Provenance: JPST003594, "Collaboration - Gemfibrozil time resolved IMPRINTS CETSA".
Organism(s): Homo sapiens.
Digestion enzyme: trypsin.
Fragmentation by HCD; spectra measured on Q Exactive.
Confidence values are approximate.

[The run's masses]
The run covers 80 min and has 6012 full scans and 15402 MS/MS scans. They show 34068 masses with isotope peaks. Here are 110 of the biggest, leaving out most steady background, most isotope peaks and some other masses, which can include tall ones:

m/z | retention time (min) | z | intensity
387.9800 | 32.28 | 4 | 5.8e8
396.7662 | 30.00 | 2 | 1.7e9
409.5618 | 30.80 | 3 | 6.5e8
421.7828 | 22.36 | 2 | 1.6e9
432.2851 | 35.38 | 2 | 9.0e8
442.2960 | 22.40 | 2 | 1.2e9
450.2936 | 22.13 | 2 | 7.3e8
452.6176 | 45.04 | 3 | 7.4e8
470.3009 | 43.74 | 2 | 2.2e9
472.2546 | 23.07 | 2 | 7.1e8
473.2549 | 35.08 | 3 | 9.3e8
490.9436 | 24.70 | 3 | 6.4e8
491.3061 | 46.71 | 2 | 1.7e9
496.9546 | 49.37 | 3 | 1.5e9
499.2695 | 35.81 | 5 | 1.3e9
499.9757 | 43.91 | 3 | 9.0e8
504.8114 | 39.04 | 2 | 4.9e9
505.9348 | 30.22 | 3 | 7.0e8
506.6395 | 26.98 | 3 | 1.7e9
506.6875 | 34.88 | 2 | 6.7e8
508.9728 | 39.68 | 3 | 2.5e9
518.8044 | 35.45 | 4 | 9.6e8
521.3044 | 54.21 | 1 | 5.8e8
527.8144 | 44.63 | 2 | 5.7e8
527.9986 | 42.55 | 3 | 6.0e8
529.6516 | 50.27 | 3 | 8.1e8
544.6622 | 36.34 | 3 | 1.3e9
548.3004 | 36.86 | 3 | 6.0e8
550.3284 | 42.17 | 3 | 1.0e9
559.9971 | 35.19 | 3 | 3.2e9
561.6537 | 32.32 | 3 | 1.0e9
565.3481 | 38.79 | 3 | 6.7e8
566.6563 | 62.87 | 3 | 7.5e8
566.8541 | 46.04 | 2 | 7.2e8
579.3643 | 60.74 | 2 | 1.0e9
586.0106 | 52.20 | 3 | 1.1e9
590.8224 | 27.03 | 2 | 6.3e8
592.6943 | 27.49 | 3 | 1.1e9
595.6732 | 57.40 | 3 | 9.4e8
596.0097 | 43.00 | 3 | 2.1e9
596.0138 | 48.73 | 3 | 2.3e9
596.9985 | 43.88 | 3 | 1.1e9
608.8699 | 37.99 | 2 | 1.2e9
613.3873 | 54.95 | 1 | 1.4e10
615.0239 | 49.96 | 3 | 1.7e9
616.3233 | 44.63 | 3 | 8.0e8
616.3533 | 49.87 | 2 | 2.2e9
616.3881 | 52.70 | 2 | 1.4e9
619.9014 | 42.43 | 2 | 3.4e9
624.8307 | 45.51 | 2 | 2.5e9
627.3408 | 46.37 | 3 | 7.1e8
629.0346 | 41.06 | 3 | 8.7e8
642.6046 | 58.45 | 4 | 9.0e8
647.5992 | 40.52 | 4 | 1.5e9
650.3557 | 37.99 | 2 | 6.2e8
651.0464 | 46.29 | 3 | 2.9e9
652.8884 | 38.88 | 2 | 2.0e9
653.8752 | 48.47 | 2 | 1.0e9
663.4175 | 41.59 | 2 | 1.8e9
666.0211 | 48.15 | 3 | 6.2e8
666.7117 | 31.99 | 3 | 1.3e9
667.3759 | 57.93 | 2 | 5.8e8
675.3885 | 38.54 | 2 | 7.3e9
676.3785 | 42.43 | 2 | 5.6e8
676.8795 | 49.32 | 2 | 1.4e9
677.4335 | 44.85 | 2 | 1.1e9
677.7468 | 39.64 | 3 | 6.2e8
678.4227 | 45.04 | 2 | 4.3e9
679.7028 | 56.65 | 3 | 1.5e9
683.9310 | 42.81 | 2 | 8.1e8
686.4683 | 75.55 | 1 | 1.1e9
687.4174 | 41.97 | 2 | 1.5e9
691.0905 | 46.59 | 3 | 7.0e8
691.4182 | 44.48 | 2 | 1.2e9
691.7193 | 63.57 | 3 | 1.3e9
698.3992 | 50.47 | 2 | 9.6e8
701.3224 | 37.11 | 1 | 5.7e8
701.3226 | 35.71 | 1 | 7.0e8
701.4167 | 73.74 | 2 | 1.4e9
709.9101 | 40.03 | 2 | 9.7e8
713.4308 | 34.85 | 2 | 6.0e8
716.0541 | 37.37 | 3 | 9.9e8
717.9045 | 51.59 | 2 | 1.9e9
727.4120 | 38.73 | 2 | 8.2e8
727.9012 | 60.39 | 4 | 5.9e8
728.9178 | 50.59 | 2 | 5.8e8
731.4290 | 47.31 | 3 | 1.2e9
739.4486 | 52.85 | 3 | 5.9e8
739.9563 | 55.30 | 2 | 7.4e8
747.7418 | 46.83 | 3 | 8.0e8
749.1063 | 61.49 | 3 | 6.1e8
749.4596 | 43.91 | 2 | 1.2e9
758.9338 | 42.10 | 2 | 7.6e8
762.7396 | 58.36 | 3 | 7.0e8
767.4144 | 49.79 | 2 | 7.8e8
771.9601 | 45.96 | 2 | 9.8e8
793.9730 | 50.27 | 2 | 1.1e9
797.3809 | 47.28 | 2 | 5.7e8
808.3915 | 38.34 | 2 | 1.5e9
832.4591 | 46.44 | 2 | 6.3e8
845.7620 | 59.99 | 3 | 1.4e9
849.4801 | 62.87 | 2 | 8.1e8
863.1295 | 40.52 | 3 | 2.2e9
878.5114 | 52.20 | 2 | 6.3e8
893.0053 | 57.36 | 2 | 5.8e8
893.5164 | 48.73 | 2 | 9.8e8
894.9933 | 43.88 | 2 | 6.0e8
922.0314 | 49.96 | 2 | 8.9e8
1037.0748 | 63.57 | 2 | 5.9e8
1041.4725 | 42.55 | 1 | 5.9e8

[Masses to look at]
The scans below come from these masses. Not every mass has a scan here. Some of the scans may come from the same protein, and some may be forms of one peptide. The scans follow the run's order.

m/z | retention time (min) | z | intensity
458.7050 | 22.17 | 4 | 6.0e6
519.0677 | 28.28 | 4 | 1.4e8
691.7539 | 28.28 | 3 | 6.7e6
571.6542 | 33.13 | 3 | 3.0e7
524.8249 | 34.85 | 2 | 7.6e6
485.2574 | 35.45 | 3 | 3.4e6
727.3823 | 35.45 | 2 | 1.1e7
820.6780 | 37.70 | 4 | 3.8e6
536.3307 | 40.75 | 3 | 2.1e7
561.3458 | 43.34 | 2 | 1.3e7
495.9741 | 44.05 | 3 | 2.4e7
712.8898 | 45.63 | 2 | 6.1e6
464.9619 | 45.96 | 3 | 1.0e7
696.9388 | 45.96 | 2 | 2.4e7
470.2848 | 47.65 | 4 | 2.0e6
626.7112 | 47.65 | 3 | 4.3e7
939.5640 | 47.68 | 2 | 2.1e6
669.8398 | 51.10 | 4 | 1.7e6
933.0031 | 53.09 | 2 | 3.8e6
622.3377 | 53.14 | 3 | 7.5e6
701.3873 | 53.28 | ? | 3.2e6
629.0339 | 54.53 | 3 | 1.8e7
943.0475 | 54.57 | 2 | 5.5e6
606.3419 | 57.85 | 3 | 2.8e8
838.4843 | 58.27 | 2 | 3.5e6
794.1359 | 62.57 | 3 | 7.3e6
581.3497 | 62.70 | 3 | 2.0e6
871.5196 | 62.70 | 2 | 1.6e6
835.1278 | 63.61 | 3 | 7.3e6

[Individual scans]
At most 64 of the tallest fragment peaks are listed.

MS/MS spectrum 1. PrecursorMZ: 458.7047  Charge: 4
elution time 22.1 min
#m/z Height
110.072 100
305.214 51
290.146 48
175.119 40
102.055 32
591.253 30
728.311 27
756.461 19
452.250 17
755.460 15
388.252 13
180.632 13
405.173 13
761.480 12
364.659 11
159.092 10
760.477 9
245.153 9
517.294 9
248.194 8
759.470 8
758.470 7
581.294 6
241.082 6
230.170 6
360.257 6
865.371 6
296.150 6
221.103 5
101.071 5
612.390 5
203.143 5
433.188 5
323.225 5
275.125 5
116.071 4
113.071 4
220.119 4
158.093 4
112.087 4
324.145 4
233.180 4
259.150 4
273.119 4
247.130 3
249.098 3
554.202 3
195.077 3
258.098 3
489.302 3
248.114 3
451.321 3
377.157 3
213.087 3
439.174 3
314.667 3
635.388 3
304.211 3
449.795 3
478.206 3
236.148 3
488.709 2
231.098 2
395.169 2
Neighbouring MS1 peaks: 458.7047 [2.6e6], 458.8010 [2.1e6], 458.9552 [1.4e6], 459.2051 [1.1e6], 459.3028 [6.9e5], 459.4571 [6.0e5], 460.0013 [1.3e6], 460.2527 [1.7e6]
Call: [+304.2071]-M[+15.9949]EEEQHHWDDR
Confidence in the match: 99%
Source protein: Zinc finger RNA-binding protein (ZFR, Q96KR1)
Identified fragments: 101.07 imm(Q), 102.06 imm(E), 110.07 imm(H), 112.09 imm(R-NH3), 158.09 y1-NH3, 159.09 imm(W), 175.12 y1, 247.13 internal HH-CO, 273.12 y2-NH3, 275.13 internal HH, 290.15 y2, 296.15 internal HW-CO, 305.21 whole tag, 324.15 internal HW, 364.66 y5(2+), 377.16 internal EQH-H2O, 395.17 internal EQH, 405.17 y3, 433.19 y6(2+), 439.17 internal HWD, 452.25 b1, 488.71 y7-NH3(2+), 517.29 b2-CH4SO, 554.20 internal HWDD, 581.29 b2, 591.25 y4, 728.31 y5, 865.37 y6

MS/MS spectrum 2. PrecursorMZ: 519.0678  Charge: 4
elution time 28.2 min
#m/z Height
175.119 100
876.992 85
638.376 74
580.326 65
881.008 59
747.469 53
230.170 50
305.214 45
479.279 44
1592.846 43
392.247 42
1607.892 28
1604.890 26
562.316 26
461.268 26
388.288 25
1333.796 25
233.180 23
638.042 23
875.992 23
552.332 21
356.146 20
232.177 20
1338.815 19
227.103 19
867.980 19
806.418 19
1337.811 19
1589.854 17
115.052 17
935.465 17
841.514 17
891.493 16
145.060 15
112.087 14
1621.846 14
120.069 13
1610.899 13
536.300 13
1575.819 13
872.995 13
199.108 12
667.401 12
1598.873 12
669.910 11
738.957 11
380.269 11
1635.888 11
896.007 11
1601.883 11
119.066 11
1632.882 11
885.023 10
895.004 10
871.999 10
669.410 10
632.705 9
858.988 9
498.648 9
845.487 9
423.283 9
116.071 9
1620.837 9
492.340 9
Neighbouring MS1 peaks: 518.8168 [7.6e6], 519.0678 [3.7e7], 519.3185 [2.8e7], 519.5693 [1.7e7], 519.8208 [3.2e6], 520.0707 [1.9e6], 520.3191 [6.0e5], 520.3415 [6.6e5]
Call: [+304.2071]-SSTPEEVK[+304.2071]K[+304.2071]R
Confidence in the match: 99%
Source protein: Cofilin-1 (CFL1, P23528)
Identified fragments: 112.09 imm(R-NH3), 175.12 y1, 305.21 whole tag, 356.15 internal PEE, 380.27 y4(3+), 392.25 b1, 423.28 y5(3+), 461.27 b2-H2O, 479.28 b2, 498.65 y7(3+), 552.33 a3, 562.32 b3-H2O, 580.33 b3, 738.96 y7-NH3(2+), 747.47 y7(2+), 806.42 b5, 841.51 y9(2+), 935.47 b6

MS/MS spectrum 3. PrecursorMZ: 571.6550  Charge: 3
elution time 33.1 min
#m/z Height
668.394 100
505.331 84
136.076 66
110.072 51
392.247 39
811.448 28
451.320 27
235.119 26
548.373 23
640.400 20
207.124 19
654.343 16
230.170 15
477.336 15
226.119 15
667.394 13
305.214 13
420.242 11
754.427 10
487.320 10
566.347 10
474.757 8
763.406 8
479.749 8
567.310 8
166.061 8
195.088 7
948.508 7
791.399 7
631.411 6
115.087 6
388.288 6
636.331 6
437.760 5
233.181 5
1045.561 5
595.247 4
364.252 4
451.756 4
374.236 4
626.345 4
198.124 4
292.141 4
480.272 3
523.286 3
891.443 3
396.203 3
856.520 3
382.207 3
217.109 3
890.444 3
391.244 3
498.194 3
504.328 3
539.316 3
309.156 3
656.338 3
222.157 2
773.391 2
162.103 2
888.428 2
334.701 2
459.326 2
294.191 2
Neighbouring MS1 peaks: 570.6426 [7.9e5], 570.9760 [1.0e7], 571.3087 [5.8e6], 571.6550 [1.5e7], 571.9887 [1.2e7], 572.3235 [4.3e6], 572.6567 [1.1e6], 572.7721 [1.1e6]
Call: [+304.2071]-SIYPHGSTDK[+304.2071]
Confidence in the match: 99%
Source protein: Proteasome subunit beta type-7 (PSMB7, Q99436)
Identified fragments: 110.07 imm(H), 136.08 imm(Y), 195.09 internal HG, 207.12 internal PH-CO, 235.12 internal PH, 292.14 internal PHG, 305.21 whole tag, 364.25 a1, 392.25 b1, 451.32 y1, 451.76 b5(2+), 474.76 y6(2+), 477.34 a2, 480.27 b6(2+), 487.32 b2-H2O, 505.33 b2, 523.29 y7(2+), 566.35 y2, 595.25 internal PHGSTD, 640.40 a3, 667.39 y3, 668.39 b3, 754.43 y4, 811.45 y5, 948.51 y6, 1045.56 y7

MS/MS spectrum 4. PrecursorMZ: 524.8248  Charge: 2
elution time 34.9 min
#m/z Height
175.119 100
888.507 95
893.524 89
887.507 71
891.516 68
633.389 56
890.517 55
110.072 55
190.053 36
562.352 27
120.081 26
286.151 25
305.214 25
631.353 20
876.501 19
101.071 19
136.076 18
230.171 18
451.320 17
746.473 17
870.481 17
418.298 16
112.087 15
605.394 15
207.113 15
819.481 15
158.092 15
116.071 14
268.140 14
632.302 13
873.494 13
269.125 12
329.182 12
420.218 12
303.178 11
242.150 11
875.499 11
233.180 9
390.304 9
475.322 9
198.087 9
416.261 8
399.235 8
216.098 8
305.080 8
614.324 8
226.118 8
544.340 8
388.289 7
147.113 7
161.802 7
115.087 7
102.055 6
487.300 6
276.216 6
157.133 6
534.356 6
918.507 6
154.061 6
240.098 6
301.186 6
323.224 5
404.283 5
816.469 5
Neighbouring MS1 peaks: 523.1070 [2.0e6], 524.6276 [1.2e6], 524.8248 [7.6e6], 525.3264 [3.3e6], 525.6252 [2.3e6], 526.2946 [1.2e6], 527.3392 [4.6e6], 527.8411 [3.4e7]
Call: [+304.2071]-IGSAIQR
Confidence in the match: 99%
Source protein: Protein cereblon (CRBN, Q96SW2)
Identified fragments: 101.07 imm(Q), 112.09 imm(R-NH3), 158.09 y1-NH3, 175.12 y1, 198.09 internal GSA-H2O, 216.10 internal GSA, 286.15 y2-NH3, 303.18 y2, 305.21 whole tag, 329.18 internal GSAI, 390.30 a1, 399.24 y3-NH3, 416.26 y3, 418.30 b1, 475.32 b2, 487.30 y4, 534.36 a3, 544.34 b3-H2O, 562.35 b3, 605.39 a4, 614.32 y6-NH3, 631.35 y6, 633.39 b4, 746.47 b5

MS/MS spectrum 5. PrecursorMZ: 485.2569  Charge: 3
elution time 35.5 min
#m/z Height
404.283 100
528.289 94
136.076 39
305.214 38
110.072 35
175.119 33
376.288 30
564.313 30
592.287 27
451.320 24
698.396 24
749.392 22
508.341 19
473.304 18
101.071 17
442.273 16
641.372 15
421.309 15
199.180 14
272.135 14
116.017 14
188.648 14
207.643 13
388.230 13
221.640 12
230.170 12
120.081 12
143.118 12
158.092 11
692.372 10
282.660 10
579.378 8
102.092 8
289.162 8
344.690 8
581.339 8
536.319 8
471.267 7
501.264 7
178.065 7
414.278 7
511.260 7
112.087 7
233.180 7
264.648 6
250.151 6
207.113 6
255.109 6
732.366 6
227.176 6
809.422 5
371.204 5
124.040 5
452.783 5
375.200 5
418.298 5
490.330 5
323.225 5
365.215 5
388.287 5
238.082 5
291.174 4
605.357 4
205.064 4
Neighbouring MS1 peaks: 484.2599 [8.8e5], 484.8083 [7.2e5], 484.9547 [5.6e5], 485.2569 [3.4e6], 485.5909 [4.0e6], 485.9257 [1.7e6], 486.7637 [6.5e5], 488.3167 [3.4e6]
Call: [+304.2071]-VC[+57.0215]QGIGM[+15.9949]VNR
Confidence in the match: 99%
Source protein: Peptidyl-prolyl cis-trans isomerase-like 1 (PPIL1, Q9Y3C6)
Identified fragments: 101.07 imm(Q), 112.09 imm(R-NH3), 158.09 y1-NH3, 175.12 y1, 272.14 y2-NH3, 289.16 y2, 305.21 whole tag, 371.20 y3-NH3, 376.29 a1, 388.23 y3, 404.28 b1, 471.27 y4-CH4SO, 528.29 y5-CH4SO, 536.32 a2, 564.31 b2, 592.29 y5, 641.37 y6-CH4SO, 692.37 b3, 698.40 y7-CH4SO, 732.37 b4-NH3, 749.39 b4

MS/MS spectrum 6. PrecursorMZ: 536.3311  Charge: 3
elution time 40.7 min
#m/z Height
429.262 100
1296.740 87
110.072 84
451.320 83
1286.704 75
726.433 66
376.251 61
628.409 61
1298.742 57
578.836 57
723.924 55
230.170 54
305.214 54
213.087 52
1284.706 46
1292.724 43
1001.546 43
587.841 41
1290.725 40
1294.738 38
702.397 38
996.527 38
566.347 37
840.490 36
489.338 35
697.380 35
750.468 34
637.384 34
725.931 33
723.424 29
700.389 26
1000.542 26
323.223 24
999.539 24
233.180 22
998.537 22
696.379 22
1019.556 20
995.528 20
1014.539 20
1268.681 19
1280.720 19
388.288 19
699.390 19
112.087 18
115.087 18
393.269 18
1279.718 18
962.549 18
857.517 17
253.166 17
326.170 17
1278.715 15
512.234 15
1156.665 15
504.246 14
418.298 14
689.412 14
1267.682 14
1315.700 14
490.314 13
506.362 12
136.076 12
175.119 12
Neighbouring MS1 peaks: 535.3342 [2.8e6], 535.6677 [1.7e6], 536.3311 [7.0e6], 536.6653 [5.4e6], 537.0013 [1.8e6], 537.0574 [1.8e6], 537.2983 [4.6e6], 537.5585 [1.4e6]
Call: [+304.2071]-ALRPDLADK[+304.2071]
Confidence in the match: 99%
Source protein: 5'(3')-deoxyribonucleotidase, cytosolic type (NT5C, Q8TCD5)
Identified fragments: 112.09 imm(R-NH3), 305.21 whole tag, 323.22 b3(2+), 326.17 internal PDL, 376.25 b1, 429.26 b5(2+), 451.32 y1, 489.34 b2, 512.23 internal PDLAD, 566.35 y2, 578.84 b8(2+), 628.41 b3-NH3, 637.38 y3, 750.47 y4, 840.49 b5-NH3, 857.52 b5, 962.55 y6, 1156.67 b8

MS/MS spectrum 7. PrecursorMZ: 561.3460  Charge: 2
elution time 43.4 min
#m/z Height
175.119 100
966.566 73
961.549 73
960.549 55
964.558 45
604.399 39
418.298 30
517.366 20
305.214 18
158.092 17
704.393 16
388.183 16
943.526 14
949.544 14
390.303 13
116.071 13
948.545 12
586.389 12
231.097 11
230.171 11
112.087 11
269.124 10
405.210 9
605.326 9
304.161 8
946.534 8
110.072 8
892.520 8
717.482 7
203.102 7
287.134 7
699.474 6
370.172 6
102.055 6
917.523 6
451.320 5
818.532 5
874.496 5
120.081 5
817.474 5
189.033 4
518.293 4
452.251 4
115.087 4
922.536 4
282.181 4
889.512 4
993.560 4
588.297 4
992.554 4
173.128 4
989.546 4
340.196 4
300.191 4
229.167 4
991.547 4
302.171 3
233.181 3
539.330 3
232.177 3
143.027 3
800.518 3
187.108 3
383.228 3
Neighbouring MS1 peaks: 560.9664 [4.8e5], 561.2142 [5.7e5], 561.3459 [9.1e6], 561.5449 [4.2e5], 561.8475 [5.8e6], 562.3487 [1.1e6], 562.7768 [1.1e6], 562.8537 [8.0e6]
Call: [+304.2071]-IVSITER
Confidence in the match: 95%
Source protein: Zinc finger RNA-binding protein (ZFR, Q96KR1) (or a close relative)
Identified fragments: 102.06 imm(E), 112.09 imm(R-NH3), 158.09 y1-NH3, 175.12 y1, 282.18 internal VSI-H2O, 287.13 y2-NH3, 300.19 internal VSI, 302.17 internal SIT, 304.16 y2, 305.21 whole tag, 388.18 y3-NH3, 390.30 a1, 405.21 y3, 418.30 b1, 517.37 b2, 518.29 y4, 586.39 b3-H2O, 588.30 y5-NH3, 604.40 b3, 605.33 y5, 699.47 b4-H2O, 704.39 y6, 717.48 b4, 800.52 b5-H2O, 818.53 b5

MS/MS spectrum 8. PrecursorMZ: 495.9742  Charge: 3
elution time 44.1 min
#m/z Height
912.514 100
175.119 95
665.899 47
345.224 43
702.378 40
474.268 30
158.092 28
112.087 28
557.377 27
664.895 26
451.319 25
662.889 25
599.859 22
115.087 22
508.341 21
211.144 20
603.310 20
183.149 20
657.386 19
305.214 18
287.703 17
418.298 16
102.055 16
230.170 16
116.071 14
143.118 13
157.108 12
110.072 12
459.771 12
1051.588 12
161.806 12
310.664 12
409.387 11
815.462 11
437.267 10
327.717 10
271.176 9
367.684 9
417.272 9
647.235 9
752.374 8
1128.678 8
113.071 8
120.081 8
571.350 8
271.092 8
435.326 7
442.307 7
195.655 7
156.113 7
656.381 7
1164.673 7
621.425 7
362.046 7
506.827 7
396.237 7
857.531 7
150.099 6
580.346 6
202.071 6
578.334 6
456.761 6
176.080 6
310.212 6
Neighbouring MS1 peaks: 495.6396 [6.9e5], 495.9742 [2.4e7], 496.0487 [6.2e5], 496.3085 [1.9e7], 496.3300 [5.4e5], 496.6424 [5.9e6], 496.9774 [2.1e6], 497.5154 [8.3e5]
Call: [+304.2071]-LRPLVEEGLR
Confidence in the match: 99%
Source protein: Delta-aminolevulinic acid dehydratase (ALAD, P13716)
Identified fragments: 102.06 imm(E), 112.09 imm(R-NH3), 157.11 y1-H2O, 158.09 y1-NH3, 175.12 y1, 183.15 internal PL-CO, 211.14 internal PL, 271.18 y2-NH3, 287.70 b2(2+), 305.21 whole tag, 310.21 internal PLV, 327.72 b3-NH3(2+), 345.22 y3, 418.30 b1, 442.31 b5(2+), 456.76 y8(2+), 474.27 y4, 506.83 b6(2+), 557.38 b2-NH3, 571.35 b7(2+), 599.86 b8(2+), 603.31 y5, 702.38 y6, 815.46 y7, 912.51 y8, 1051.59 y9-NH3

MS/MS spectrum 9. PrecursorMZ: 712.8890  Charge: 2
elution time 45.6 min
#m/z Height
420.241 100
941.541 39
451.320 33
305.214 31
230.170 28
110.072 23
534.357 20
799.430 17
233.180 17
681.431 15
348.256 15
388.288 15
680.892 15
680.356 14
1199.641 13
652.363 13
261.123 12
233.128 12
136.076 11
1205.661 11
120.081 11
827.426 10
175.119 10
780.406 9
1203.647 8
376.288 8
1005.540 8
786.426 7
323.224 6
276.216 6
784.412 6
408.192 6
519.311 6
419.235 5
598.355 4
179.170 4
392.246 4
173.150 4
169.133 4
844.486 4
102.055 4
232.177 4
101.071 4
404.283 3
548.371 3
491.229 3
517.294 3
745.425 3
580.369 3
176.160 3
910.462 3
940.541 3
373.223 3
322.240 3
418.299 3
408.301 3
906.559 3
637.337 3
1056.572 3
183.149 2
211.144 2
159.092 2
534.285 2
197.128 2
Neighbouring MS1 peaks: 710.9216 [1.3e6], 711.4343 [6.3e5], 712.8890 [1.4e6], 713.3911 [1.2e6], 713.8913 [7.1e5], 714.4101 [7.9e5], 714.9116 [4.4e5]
Call: no peptide assigned

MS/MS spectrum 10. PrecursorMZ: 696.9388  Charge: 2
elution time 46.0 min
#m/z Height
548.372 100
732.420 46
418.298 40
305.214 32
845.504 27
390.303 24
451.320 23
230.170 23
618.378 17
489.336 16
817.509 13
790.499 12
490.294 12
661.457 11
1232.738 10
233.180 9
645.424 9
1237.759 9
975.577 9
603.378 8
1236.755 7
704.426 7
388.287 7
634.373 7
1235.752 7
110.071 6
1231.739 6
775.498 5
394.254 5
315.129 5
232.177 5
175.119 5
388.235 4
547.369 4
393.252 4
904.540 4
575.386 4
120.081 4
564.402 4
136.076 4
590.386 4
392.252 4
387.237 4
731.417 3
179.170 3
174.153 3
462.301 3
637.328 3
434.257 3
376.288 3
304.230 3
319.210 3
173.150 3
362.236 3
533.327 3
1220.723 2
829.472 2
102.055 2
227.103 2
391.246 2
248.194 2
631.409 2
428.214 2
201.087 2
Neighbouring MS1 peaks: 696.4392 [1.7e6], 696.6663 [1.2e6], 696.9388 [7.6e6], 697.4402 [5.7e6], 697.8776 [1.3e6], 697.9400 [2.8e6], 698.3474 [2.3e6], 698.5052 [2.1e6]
Call: [+304.2071]-IAENLPK[+304.2071]
Confidence in the match: 99%
Source protein: Zinc finger RNA-binding protein (ZFR, Q96KR1)
Identified fragments: 102.06 imm(E), 201.09 internal AE, 305.21 whole tag, 315.13 internal AEN, 390.30 a1, 418.30 b1, 428.21 internal AENL, 451.32 y1, 489.34 b2, 548.37 y2, 590.39 a3, 618.38 b3, 661.46 y3, 704.43 a4, 732.42 b4, 775.50 y4, 817.51 a5, 845.50 b5, 904.54 y5, 975.58 y6

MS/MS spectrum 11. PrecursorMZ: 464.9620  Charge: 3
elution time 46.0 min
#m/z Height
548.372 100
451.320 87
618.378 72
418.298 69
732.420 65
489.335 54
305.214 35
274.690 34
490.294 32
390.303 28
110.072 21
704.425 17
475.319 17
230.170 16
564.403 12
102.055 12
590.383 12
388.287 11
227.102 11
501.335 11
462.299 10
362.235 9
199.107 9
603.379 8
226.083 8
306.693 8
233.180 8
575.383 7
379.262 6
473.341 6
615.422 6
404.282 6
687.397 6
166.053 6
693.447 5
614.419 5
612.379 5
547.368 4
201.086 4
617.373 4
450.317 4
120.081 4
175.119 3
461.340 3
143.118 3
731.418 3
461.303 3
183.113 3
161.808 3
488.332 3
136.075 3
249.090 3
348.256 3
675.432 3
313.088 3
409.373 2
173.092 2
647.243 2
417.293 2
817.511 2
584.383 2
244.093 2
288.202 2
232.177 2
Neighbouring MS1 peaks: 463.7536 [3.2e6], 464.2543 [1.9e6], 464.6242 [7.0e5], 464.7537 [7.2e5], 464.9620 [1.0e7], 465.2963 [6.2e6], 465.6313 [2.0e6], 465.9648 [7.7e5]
Same neutral mass as scan 10, in a different charge state and at about the same time. Recurring here: that scan's b1, b2, b3, b4, y1 and y2.
Call: [+304.2071]-IAENLPK[+304.2071]
Confidence in the match: 95%
Source protein: Zinc finger RNA-binding protein (ZFR, Q96KR1)
Identified fragments: 102.06 imm(E), 173.09 internal AE-CO, 201.09 internal AE, 226.08 internal EN-H2O, 244.09 internal EN, 274.69 y2(2+), 305.21 whole tag, 390.30 a1, 418.30 b1, 451.32 y1, 461.34 a2, 489.34 b2, 548.37 y2, 590.38 a3, 618.38 b3, 704.43 a4, 732.42 b4

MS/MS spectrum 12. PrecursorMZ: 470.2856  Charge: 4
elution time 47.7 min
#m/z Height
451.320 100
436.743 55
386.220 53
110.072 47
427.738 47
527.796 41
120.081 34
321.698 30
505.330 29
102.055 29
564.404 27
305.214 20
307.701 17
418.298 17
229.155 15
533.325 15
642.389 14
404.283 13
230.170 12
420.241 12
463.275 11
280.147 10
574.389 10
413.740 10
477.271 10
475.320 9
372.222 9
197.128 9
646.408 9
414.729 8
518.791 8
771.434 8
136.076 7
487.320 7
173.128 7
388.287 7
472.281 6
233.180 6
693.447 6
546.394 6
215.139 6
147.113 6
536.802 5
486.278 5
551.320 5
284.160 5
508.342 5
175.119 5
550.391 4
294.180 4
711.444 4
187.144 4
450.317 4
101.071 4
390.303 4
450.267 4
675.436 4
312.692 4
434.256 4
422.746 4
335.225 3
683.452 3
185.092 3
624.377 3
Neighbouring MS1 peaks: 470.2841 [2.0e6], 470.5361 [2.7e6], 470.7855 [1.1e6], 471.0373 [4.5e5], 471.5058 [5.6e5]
Call: [+304.2071]-LSHETVTIELK[+304.2071]
Confidence in the match: 99%
Source protein: Small nuclear ribonucleoprotein Sm D1 (SNRPD1, P62314)
Identified fragments: 102.06 imm(E), 110.07 imm(H), 187.14 internal TI-CO, 197.13 internal TI-H2O, 215.14 internal TI, 305.21 whole tag, 312.69 b3-H2O(2+), 321.70 b3(2+), 386.22 b4(2+), 390.30 a1, 418.30 b1, 427.74 b5-H2O(2+), 436.74 b5(2+), 451.32 y1, 477.27 b6-H2O(2+), 486.28 b6(2+), 487.32 b2-H2O, 505.33 b2, 527.80 b7-H2O(2+), 536.80 b7(2+), 546.39 y2-H2O, 564.40 y2, 624.38 b3-H2O, 642.39 b3, 675.44 y3-H2O, 693.45 y3, 771.43 b4

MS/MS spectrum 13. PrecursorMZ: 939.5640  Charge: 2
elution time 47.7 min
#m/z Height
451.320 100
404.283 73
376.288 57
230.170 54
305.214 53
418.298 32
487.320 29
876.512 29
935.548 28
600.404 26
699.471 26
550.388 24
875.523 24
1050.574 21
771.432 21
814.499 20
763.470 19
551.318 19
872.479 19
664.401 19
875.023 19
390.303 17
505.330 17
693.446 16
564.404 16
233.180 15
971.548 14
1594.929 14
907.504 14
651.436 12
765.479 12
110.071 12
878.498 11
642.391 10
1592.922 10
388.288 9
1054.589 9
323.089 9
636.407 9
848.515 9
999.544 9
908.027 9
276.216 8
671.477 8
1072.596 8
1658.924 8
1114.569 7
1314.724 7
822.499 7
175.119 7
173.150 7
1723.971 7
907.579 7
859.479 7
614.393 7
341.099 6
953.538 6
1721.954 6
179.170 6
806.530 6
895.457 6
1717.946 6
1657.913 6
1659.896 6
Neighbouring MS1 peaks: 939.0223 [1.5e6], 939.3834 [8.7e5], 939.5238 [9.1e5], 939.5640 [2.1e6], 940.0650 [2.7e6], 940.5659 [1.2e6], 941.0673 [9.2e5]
The same neutral mass as scan 12, in a different charge state and at about the same time. The peaks in common include that scan's b1, b2, b3, b4, y1, y2 and y3.
Call: [+304.2071]-LSHETVTIELK[+304.2071]
Confidence in the match: 99%
Source protein: Small nuclear ribonucleoprotein Sm D1 (SNRPD1, P62314)
Identified fragments: 110.07 imm(H), 305.21 whole tag, 390.30 a1, 418.30 b1, 451.32 y1, 487.32 b2-H2O, 505.33 b2, 564.40 y2, 614.39 a3, 642.39 b3, 693.45 y3, 771.43 b4, 806.53 y4, 872.48 b5, 907.58 y5, 953.54 b6-H2O, 971.55 b6, 1054.59 b7-H2O, 1072.60 b7, 1314.72 b9

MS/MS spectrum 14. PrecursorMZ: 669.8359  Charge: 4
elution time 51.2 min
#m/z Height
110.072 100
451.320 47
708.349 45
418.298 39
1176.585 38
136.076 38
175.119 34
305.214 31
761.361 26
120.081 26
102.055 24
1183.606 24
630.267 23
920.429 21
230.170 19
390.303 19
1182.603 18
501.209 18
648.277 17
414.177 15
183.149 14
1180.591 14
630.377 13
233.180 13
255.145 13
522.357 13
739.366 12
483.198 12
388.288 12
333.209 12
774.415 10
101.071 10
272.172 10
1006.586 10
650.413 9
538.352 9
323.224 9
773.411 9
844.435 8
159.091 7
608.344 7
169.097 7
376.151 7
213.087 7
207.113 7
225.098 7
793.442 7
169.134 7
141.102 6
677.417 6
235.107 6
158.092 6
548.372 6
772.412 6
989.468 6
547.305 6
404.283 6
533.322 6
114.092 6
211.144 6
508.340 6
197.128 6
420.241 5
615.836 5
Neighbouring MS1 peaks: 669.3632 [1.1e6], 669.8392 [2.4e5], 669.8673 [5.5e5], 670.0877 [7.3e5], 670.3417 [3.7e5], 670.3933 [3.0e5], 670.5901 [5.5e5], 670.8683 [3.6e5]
Call: [+42.0106]-AYHSFLVEPISC[+57.0215]HAWNK[+304.2071]DR
Confidence in the match: 99%
Source protein: Actin-related protein 2/3 complex subunit 1B (ARPC1B, O15143)
Identified fragments: 102.06 imm(E), 110.07 imm(H), 120.08 imm(F), 136.08 imm(Y), 158.09 y1-NH3, 159.09 imm(W), 175.12 y1, 305.21 whole tag, 414.18 b3, 483.20 b4-H2O, 501.21 b4, 547.31 y6(2+), 615.84 y7(2+), 630.27 b5-H2O, 648.28 b5, 739.37 y9(2+), 761.36 b6, 844.44 y11(2+), 989.47 b8

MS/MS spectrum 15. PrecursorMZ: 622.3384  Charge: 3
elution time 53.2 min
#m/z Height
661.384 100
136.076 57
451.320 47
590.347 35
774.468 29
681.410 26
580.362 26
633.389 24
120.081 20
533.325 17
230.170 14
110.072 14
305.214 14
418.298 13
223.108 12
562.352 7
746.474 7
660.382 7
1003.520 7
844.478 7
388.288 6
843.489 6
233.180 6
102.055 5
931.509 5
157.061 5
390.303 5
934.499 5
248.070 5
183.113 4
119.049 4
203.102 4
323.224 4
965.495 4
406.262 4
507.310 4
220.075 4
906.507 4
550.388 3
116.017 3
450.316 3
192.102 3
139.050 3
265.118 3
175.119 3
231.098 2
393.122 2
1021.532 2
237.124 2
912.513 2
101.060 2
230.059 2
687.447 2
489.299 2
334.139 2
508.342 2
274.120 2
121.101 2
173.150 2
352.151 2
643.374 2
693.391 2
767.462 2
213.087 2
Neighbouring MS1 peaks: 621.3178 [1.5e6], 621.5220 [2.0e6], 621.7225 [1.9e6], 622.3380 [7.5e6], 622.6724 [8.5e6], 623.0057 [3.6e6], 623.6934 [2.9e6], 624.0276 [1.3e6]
Call: [+304.2071]-LDGALC[+57.0215]SYTEK[+304.2071]
Confidence in the match: 99%
Source protein: Uridine phosphorylase 1 (UPP1, Q16831)
Identified fragments: 102.06 imm(E), 136.08 imm(Y), 203.10 internal TE-CO, 213.09 internal TE-H2O, 220.08 internal C[+57.0215]S-CO, 230.06 internal C[+57.0215]S-H2O, 231.10 internal TE, 237.12 internal YT-CO, 248.07 internal C[+57.0215]S, 265.12 internal YT, 274.12 internal LC[+57.0215], 305.21 whole tag, 334.14 internal SYT-H2O, 352.15 internal SYT, 390.30 a1, 418.30 b1, 451.32 y1, 533.33 b2, 562.35 a3, 580.36 y2, 590.35 b3, 633.39 a4, 643.37 b4-H2O, 661.38 b4, 681.41 y3, 746.47 a5, 774.47 b5, 844.48 y4, 906.51 a6, 931.51 y5, 934.50 b6, 1003.52 b7-H2O, 1021.53 b7

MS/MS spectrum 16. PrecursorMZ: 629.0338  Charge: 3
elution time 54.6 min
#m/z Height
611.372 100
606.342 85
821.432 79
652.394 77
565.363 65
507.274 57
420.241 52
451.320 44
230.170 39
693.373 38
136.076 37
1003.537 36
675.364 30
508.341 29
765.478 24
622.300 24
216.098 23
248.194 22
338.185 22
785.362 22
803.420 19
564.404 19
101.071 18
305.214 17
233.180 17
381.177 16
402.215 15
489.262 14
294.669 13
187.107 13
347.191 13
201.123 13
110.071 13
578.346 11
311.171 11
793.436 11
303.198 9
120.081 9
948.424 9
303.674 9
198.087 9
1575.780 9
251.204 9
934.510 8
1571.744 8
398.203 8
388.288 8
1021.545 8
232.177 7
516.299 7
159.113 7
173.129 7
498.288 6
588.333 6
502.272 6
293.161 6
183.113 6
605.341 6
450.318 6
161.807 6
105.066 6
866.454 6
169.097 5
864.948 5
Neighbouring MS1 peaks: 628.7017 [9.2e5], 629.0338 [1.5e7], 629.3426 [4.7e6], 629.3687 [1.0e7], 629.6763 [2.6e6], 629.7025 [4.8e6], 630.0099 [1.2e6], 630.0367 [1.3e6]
Call: [+304.2071]-N[+0.9840]SVSQISVLSGGK[+304.2071]
Confidence in the match: 99%
Source protein: Actin-related protein 2/3 complex subunit 1B (ARPC1B, O15143)
Identified fragments: 101.07 imm(Q), 159.11 internal SV-CO, 169.10 internal SV-H2O, 173.13 internal IS-CO, 183.11 internal IS-H2O, 187.11 internal SV, 198.09 internal SQ-H2O, 201.12 internal IS, 216.10 internal SQ, 305.21 whole tag, 420.24 b1, 451.32 y1, 489.26 b2-H2O, 507.27 b2, 508.34 y2, 565.36 y3, 578.35 a3, 588.33 b3-H2O, 606.34 b3, 652.39 y4, 675.36 b4-H2O, 693.37 b4, 765.48 y5, 793.44 a5, 803.42 b5-H2O, 821.43 b5, 934.51 b6, 1003.54 b7-H2O, 1021.55 b7

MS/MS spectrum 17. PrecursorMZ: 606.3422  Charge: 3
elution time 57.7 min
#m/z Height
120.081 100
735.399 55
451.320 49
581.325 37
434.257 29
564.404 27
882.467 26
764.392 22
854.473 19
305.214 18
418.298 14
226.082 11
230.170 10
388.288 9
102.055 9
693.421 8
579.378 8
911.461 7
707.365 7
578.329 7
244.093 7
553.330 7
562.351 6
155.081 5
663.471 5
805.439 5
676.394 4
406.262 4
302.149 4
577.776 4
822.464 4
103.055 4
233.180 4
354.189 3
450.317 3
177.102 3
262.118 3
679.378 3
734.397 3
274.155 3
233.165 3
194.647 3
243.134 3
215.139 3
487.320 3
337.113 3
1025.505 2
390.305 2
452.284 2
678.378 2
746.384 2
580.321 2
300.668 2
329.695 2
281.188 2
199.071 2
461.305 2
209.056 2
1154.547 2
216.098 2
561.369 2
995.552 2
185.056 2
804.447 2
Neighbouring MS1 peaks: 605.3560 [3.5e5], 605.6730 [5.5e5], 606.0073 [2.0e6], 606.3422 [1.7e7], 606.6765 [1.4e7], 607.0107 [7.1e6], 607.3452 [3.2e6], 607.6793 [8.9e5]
Call: [+304.2071]-LC[+57.0215]EGFNEVLK[+304.2071]
Confidence in the match: 99%
Source protein: Coiled-coil-helix-coiled-coil-helix domain-containing protein 2 (CHCHD2, Q9Y6H1)
Identified fragments: 102.06 imm(E), 120.08 imm(F), 216.10 internal NE-CO, 226.08 internal NE-H2O, 244.09 internal NE, 262.12 internal FN, 305.21 whole tag, 390.31 a1, 418.30 b1, 451.32 y1, 564.40 y2, 578.33 b2, 663.47 y3, 679.38 a3, 707.37 b3, 746.38 b4-H2O, 764.39 b4, 911.46 b5, 1025.51 b6, 1154.55 b7
Apparently also in the isolation window: [+304.2071]-EFPGFLENQK[+304.2071], 3+, precursor 606.34. Ions: 579.38 y2, 581.33 b2, 678.38 b3, 693.42 y3, 735.40 b4, 822.46 y4, 882.47 b5, 995.55 b6

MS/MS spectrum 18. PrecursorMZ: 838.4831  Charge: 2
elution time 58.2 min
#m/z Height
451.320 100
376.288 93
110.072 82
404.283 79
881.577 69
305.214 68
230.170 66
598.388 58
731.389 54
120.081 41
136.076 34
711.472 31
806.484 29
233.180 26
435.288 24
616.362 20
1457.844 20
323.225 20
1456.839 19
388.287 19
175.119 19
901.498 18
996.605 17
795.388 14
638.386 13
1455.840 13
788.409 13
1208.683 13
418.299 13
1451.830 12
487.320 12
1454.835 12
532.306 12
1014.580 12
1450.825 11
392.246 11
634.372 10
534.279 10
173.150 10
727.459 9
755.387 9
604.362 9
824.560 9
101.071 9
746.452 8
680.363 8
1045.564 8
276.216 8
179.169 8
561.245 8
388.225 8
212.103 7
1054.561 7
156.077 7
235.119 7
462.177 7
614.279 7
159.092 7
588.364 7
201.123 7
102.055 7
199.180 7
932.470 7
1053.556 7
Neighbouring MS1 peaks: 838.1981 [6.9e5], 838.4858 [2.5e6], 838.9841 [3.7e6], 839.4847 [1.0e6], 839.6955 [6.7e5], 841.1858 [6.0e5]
Call: [+304.2071]-VM[+15.9949]EN[+0.9840]GLLFK[+304.2071]
Confidence in the match: 99%
Source protein: Glycerol-3-phosphate dehydrogenase 1-like protein (GPD1L, Q8N335)
Identified fragments: 102.06 imm(E), 120.08 imm(F), 305.21 whole tag, 376.29 a1, 404.28 b1, 451.32 y1, 487.32 b2-CH4SO, 598.39 y2, 616.36 b3-CH4SO, 680.36 b3, 711.47 y3, 731.39 b4-CH4SO, 788.41 b5-CH4SO, 795.39 b4, 806.48 parent-CH4SO(2+), 824.56 y4, 881.58 y5, 901.50 b6-CH4SO, 996.61 y6, 1014.58 b7-CH4SO, 1208.68 y8-CH4SO

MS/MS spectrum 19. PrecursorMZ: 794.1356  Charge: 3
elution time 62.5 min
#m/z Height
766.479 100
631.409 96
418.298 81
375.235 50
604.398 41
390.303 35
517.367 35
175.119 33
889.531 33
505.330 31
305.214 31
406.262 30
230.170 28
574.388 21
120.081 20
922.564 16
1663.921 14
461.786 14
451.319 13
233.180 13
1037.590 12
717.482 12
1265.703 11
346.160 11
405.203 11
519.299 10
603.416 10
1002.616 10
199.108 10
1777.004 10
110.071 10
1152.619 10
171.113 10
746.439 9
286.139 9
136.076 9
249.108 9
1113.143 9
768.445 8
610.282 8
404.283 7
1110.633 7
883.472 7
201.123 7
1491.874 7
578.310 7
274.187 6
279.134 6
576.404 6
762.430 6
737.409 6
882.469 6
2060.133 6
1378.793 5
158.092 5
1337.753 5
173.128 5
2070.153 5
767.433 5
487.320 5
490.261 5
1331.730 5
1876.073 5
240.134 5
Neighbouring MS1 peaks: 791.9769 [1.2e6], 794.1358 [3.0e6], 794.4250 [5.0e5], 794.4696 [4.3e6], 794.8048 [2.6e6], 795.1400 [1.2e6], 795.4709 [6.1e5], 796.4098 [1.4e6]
Call: [+304.2071]-TVVLGDLLIDDK[+304.2071]DTVR
Confidence in the match: 99%
Source protein: 5'(3')-deoxyribonucleotidase, cytosolic type (NT5C, Q8TCD5)
Identified fragments: 158.09 y1-NH3, 175.12 y1, 274.19 y2, 286.14 internal LGD, 305.21 whole tag, 375.24 y3, 406.26 b1, 461.79 y5(2+), 487.32 b2-H2O, 490.26 y4, 505.33 b2, 519.30 y6(2+), 576.40 a3, 604.40 b3, 717.48 b4, 746.44 y10(2+), 889.53 b6, 922.56 y5, 1002.62 b7, 1037.59 y6, 1152.62 y7, 1265.70 y8, 1378.79 y9, 1491.87 y10, 1663.92 y12, 1777.00 y13, 1876.07 y14

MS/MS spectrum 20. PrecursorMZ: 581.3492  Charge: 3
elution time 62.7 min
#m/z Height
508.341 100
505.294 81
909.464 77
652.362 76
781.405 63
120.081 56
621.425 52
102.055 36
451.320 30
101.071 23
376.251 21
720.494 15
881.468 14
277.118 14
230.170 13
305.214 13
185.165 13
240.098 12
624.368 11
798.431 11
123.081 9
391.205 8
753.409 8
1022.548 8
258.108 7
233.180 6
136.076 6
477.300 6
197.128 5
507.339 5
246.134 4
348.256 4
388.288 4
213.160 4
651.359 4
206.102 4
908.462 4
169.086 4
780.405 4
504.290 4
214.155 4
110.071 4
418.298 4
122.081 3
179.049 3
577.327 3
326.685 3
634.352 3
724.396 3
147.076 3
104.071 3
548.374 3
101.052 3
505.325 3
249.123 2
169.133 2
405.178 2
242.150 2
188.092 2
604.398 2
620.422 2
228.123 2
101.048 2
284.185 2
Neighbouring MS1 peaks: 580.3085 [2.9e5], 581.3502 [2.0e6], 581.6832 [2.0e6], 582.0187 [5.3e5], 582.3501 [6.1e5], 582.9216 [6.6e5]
Call: [+304.2071]-AEFEQIVLGK[+304.2071]
Confidence in the match: 99%
Source protein: Uridine phosphorylase 1 (UPP1, Q16831)
Identified fragments: 101.07 imm(Q), 102.06 imm(E), 120.08 imm(F), 185.17 internal IV-CO, 213.16 internal IV, 214.16 internal QI-CO, 240.10 internal EQ-H2O, 242.15 internal QI, 249.12 internal EF-CO, 258.11 internal EQ, 277.12 internal EF, 305.21 whole tag, 348.26 a1, 376.25 b1, 405.18 internal FEQ, 451.32 y1, 477.30 a2, 505.29 b2, 508.34 y2, 604.40 y3-NH3, 621.43 y3, 624.37 a3, 634.35 b3-H2O, 652.36 b3, 720.49 y4, 753.41 a4, 781.41 b4, 881.47 a5, 909.46 b5, 1022.55 b6

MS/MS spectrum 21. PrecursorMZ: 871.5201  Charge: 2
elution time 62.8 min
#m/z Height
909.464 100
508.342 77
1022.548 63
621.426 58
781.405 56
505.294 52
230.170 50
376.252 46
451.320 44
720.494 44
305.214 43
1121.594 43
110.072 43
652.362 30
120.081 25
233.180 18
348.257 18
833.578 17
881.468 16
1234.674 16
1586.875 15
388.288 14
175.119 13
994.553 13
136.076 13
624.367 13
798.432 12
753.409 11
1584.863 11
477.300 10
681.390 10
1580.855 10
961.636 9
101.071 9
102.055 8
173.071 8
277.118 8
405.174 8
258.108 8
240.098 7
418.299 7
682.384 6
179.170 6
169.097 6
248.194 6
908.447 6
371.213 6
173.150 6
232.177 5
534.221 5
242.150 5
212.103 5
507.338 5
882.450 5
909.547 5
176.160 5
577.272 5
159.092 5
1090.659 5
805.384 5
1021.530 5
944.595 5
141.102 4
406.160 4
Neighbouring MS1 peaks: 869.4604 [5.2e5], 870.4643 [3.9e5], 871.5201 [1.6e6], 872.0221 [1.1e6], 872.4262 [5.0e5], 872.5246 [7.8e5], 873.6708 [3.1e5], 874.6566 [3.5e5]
The same neutral mass as scan 20, at another charge and at about the same time. Shared peaks include scan 20's b3, b4, b5, b6, y1, y2, y3 and y4.
Call: [+304.2071]-AEFEQIVLGK[+304.2071]
Confidence in the match: 99%
Source protein: Uridine phosphorylase 1 (UPP1, Q16831)
Identified fragments: 101.07 imm(Q), 102.06 imm(E), 120.08 imm(F), 240.10 internal EQ-H2O, 242.15 internal QI, 258.11 internal EQ, 277.12 internal EF, 305.21 whole tag, 348.26 a1, 376.25 b1, 405.17 internal FEQ, 406.16 internal EFE, 451.32 y1, 477.30 a2, 505.29 b2, 508.34 y2, 534.22 internal EFEQ, 621.43 y3, 624.37 a3, 652.36 b3, 720.49 y4, 753.41 a4, 781.41 b4, 833.58 y5, 881.47 a5, 909.46 b5, 961.64 y6, 994.55 a6, 1022.55 b6

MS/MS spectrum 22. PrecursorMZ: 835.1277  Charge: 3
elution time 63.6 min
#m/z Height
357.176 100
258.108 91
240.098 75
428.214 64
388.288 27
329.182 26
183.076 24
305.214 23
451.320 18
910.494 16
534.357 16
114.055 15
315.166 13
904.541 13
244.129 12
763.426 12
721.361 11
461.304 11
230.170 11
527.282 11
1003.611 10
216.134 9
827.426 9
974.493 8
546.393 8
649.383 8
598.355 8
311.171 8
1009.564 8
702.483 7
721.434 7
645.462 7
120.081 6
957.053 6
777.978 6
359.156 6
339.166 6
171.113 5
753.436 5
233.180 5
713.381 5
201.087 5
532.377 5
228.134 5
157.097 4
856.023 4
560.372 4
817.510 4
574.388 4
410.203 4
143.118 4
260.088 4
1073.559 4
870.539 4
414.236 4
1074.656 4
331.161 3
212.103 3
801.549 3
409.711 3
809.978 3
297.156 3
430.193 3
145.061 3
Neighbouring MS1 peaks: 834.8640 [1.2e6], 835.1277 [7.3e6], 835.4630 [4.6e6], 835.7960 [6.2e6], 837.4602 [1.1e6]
Call: [+42.0106]-ASGVAVSDGVIK[+304.2071]VFNDM[+15.9949]K[+304.2071]
Confidence in the match: 99%
Source protein: Cofilin-1 (CFL1, P23528)
Identified fragments: 114.06 b1, 120.08 imm(F), 143.12 internal VA-CO, 145.06 internal SG, 157.10 internal GV, 171.11 internal VA, 183.08 b2-H2O, 201.09 b2, 228.13 internal GVA, 240.10 b3-H2O, 244.13 internal SGV, 258.11 b3, 260.09 internal SDG, 305.21 whole tag, 315.17 internal SGVA, 329.18 a4, 339.17 b4-H2O, 357.18 b4, 359.16 internal VSDG, 410.20 b5-H2O, 428.21 b5, 451.32 y1, 527.28 b6, 532.38 internal K[+304.2071]V, 534.36 y2-CH4SO, 546.39 internal IK[+304.2071], 598.36 y2, 645.46 internal VIK[+304.2071], 649.38 y3-CH4SO, 702.48 internal GVIK[+304.2071], 713.38 y3, 721.43 y7-CH4SO(2+), 753.44 y7(2+), 763.43 y4-CH4SO, 777.98 y8-CH4SO(2+), 809.98 y8(2+), 827.43 y4, 910.49 y5-CH4SO, 974.49 y5, 1009.56 y6-CH4SO, 1073.56 y6

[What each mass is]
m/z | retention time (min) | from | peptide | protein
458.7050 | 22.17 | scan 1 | [+304.2071]-M[+15.9949]EEEQHHWDDR | ZFR
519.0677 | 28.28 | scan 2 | [+304.2071]-SSTPEEVK[+304.2071]K[+304.2071]R | CFL1
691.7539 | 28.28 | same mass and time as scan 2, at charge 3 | [+304.2071]-SSTPEEVK[+304.2071]K[+304.2071]R | CFL1
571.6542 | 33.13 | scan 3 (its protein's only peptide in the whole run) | [+304.2071]-SIYPHGSTDK[+304.2071] | PSMB7 (rests on one peptide)
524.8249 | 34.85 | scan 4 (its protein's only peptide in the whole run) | [+304.2071]-IGSAIQR | CRBN (rests on one peptide)
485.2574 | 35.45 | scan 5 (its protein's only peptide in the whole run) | [+304.2071]-VC[+57.0215]QGIGM[+15.9949]VNR | PPIL1 (rests on one peptide)
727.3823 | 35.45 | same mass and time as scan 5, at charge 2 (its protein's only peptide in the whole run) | [+304.2071]-VC[+57.0215]QGIGM[+15.9949]VNR | PPIL1 (rests on one peptide)
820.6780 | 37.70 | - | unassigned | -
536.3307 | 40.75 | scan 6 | [+304.2071]-ALRPDLADK[+304.2071] | NT5C
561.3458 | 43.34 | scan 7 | [+304.2071]-IVSITER | ZFR (or a close relative)
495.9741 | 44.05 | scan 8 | [+304.2071]-LRPLVEEGLR | ALAD
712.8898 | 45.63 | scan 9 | unassigned | -
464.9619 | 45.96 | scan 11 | [+304.2071]-IAENLPK[+304.2071] | ZFR
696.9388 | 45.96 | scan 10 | [+304.2071]-IAENLPK[+304.2071] | ZFR
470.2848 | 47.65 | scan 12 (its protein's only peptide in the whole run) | [+304.2071]-LSHETVTIELK[+304.2071] | SNRPD1 (rests on one peptide)
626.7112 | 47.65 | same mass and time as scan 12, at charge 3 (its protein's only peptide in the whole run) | [+304.2071]-LSHETVTIELK[+304.2071] | SNRPD1 (rests on one peptide)
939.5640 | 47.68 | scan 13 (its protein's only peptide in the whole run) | [+304.2071]-LSHETVTIELK[+304.2071] | SNRPD1 (rests on one peptide)
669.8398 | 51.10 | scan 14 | [+42.0106]-AYHSFLVEPISC[+57.0215]HAWNK[+304.2071]DR | ARPC1B
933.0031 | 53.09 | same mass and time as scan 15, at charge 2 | [+304.2071]-LDGALC[+57.0215]SYTEK[+304.2071] | UPP1
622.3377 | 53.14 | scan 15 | [+304.2071]-LDGALC[+57.0215]SYTEK[+304.2071] | UPP1
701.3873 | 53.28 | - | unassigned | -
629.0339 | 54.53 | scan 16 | [+304.2071]-N[+0.9840]SVSQISVLSGGK[+304.2071] | ARPC1B
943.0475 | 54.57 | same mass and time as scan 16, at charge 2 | [+304.2071]-N[+0.9840]SVSQISVLSGGK[+304.2071] | ARPC1B
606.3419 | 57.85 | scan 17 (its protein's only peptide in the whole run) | [+304.2071]-LC[+57.0215]EGFNEVLK[+304.2071] | CHCHD2 (rests on one peptide)
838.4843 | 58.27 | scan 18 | [+304.2071]-VM[+15.9949]EN[+0.9840]GLLFK[+304.2071] | GPD1L
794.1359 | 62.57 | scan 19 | [+304.2071]-TVVLGDLLIDDK[+304.2071]DTVR | NT5C
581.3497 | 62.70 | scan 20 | [+304.2071]-AEFEQIVLGK[+304.2071] | UPP1
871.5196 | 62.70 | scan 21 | [+304.2071]-AEFEQIVLGK[+304.2071] | UPP1
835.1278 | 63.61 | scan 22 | [+42.0106]-ASGVAVSDGVIK[+304.2071]VFNDM[+15.9949]K[+304.2071] | CFL1

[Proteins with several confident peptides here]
- Scans 1, 7, 10 and 11: 3 peptides of Zinc finger RNA-binding protein (ZFR, Q96KR1). These scans cover residues 671-681, 747-753 and 824-830 of its 1074 residues. 1 of the peptides could also come from a close relative.
- Scans 2 and 22: 2 peptides of Cofilin-1 (CFL1, P23528). These scans cover residues 2-19 and 23-32 of its 166 residues.
- Scans 6 and 19: 2 peptides of 5'(3')-deoxyribonucleotidase, cytosolic type (NT5C, Q8TCD5). These scans cover residues 52-60 and 135-150 of its 201 residues.
- Scans 14 and 16: 2 peptides of Actin-related protein 2/3 complex subunit 1B (ARPC1B, O15143). These scans cover residues 2-20 and 327-339 of its 372 residues.
- Scans 15, 20 and 21: 2 peptides of Uridine phosphorylase 1 (UPP1, Q16831). These scans cover residues 165-174 and 220-230 of its 310 residues.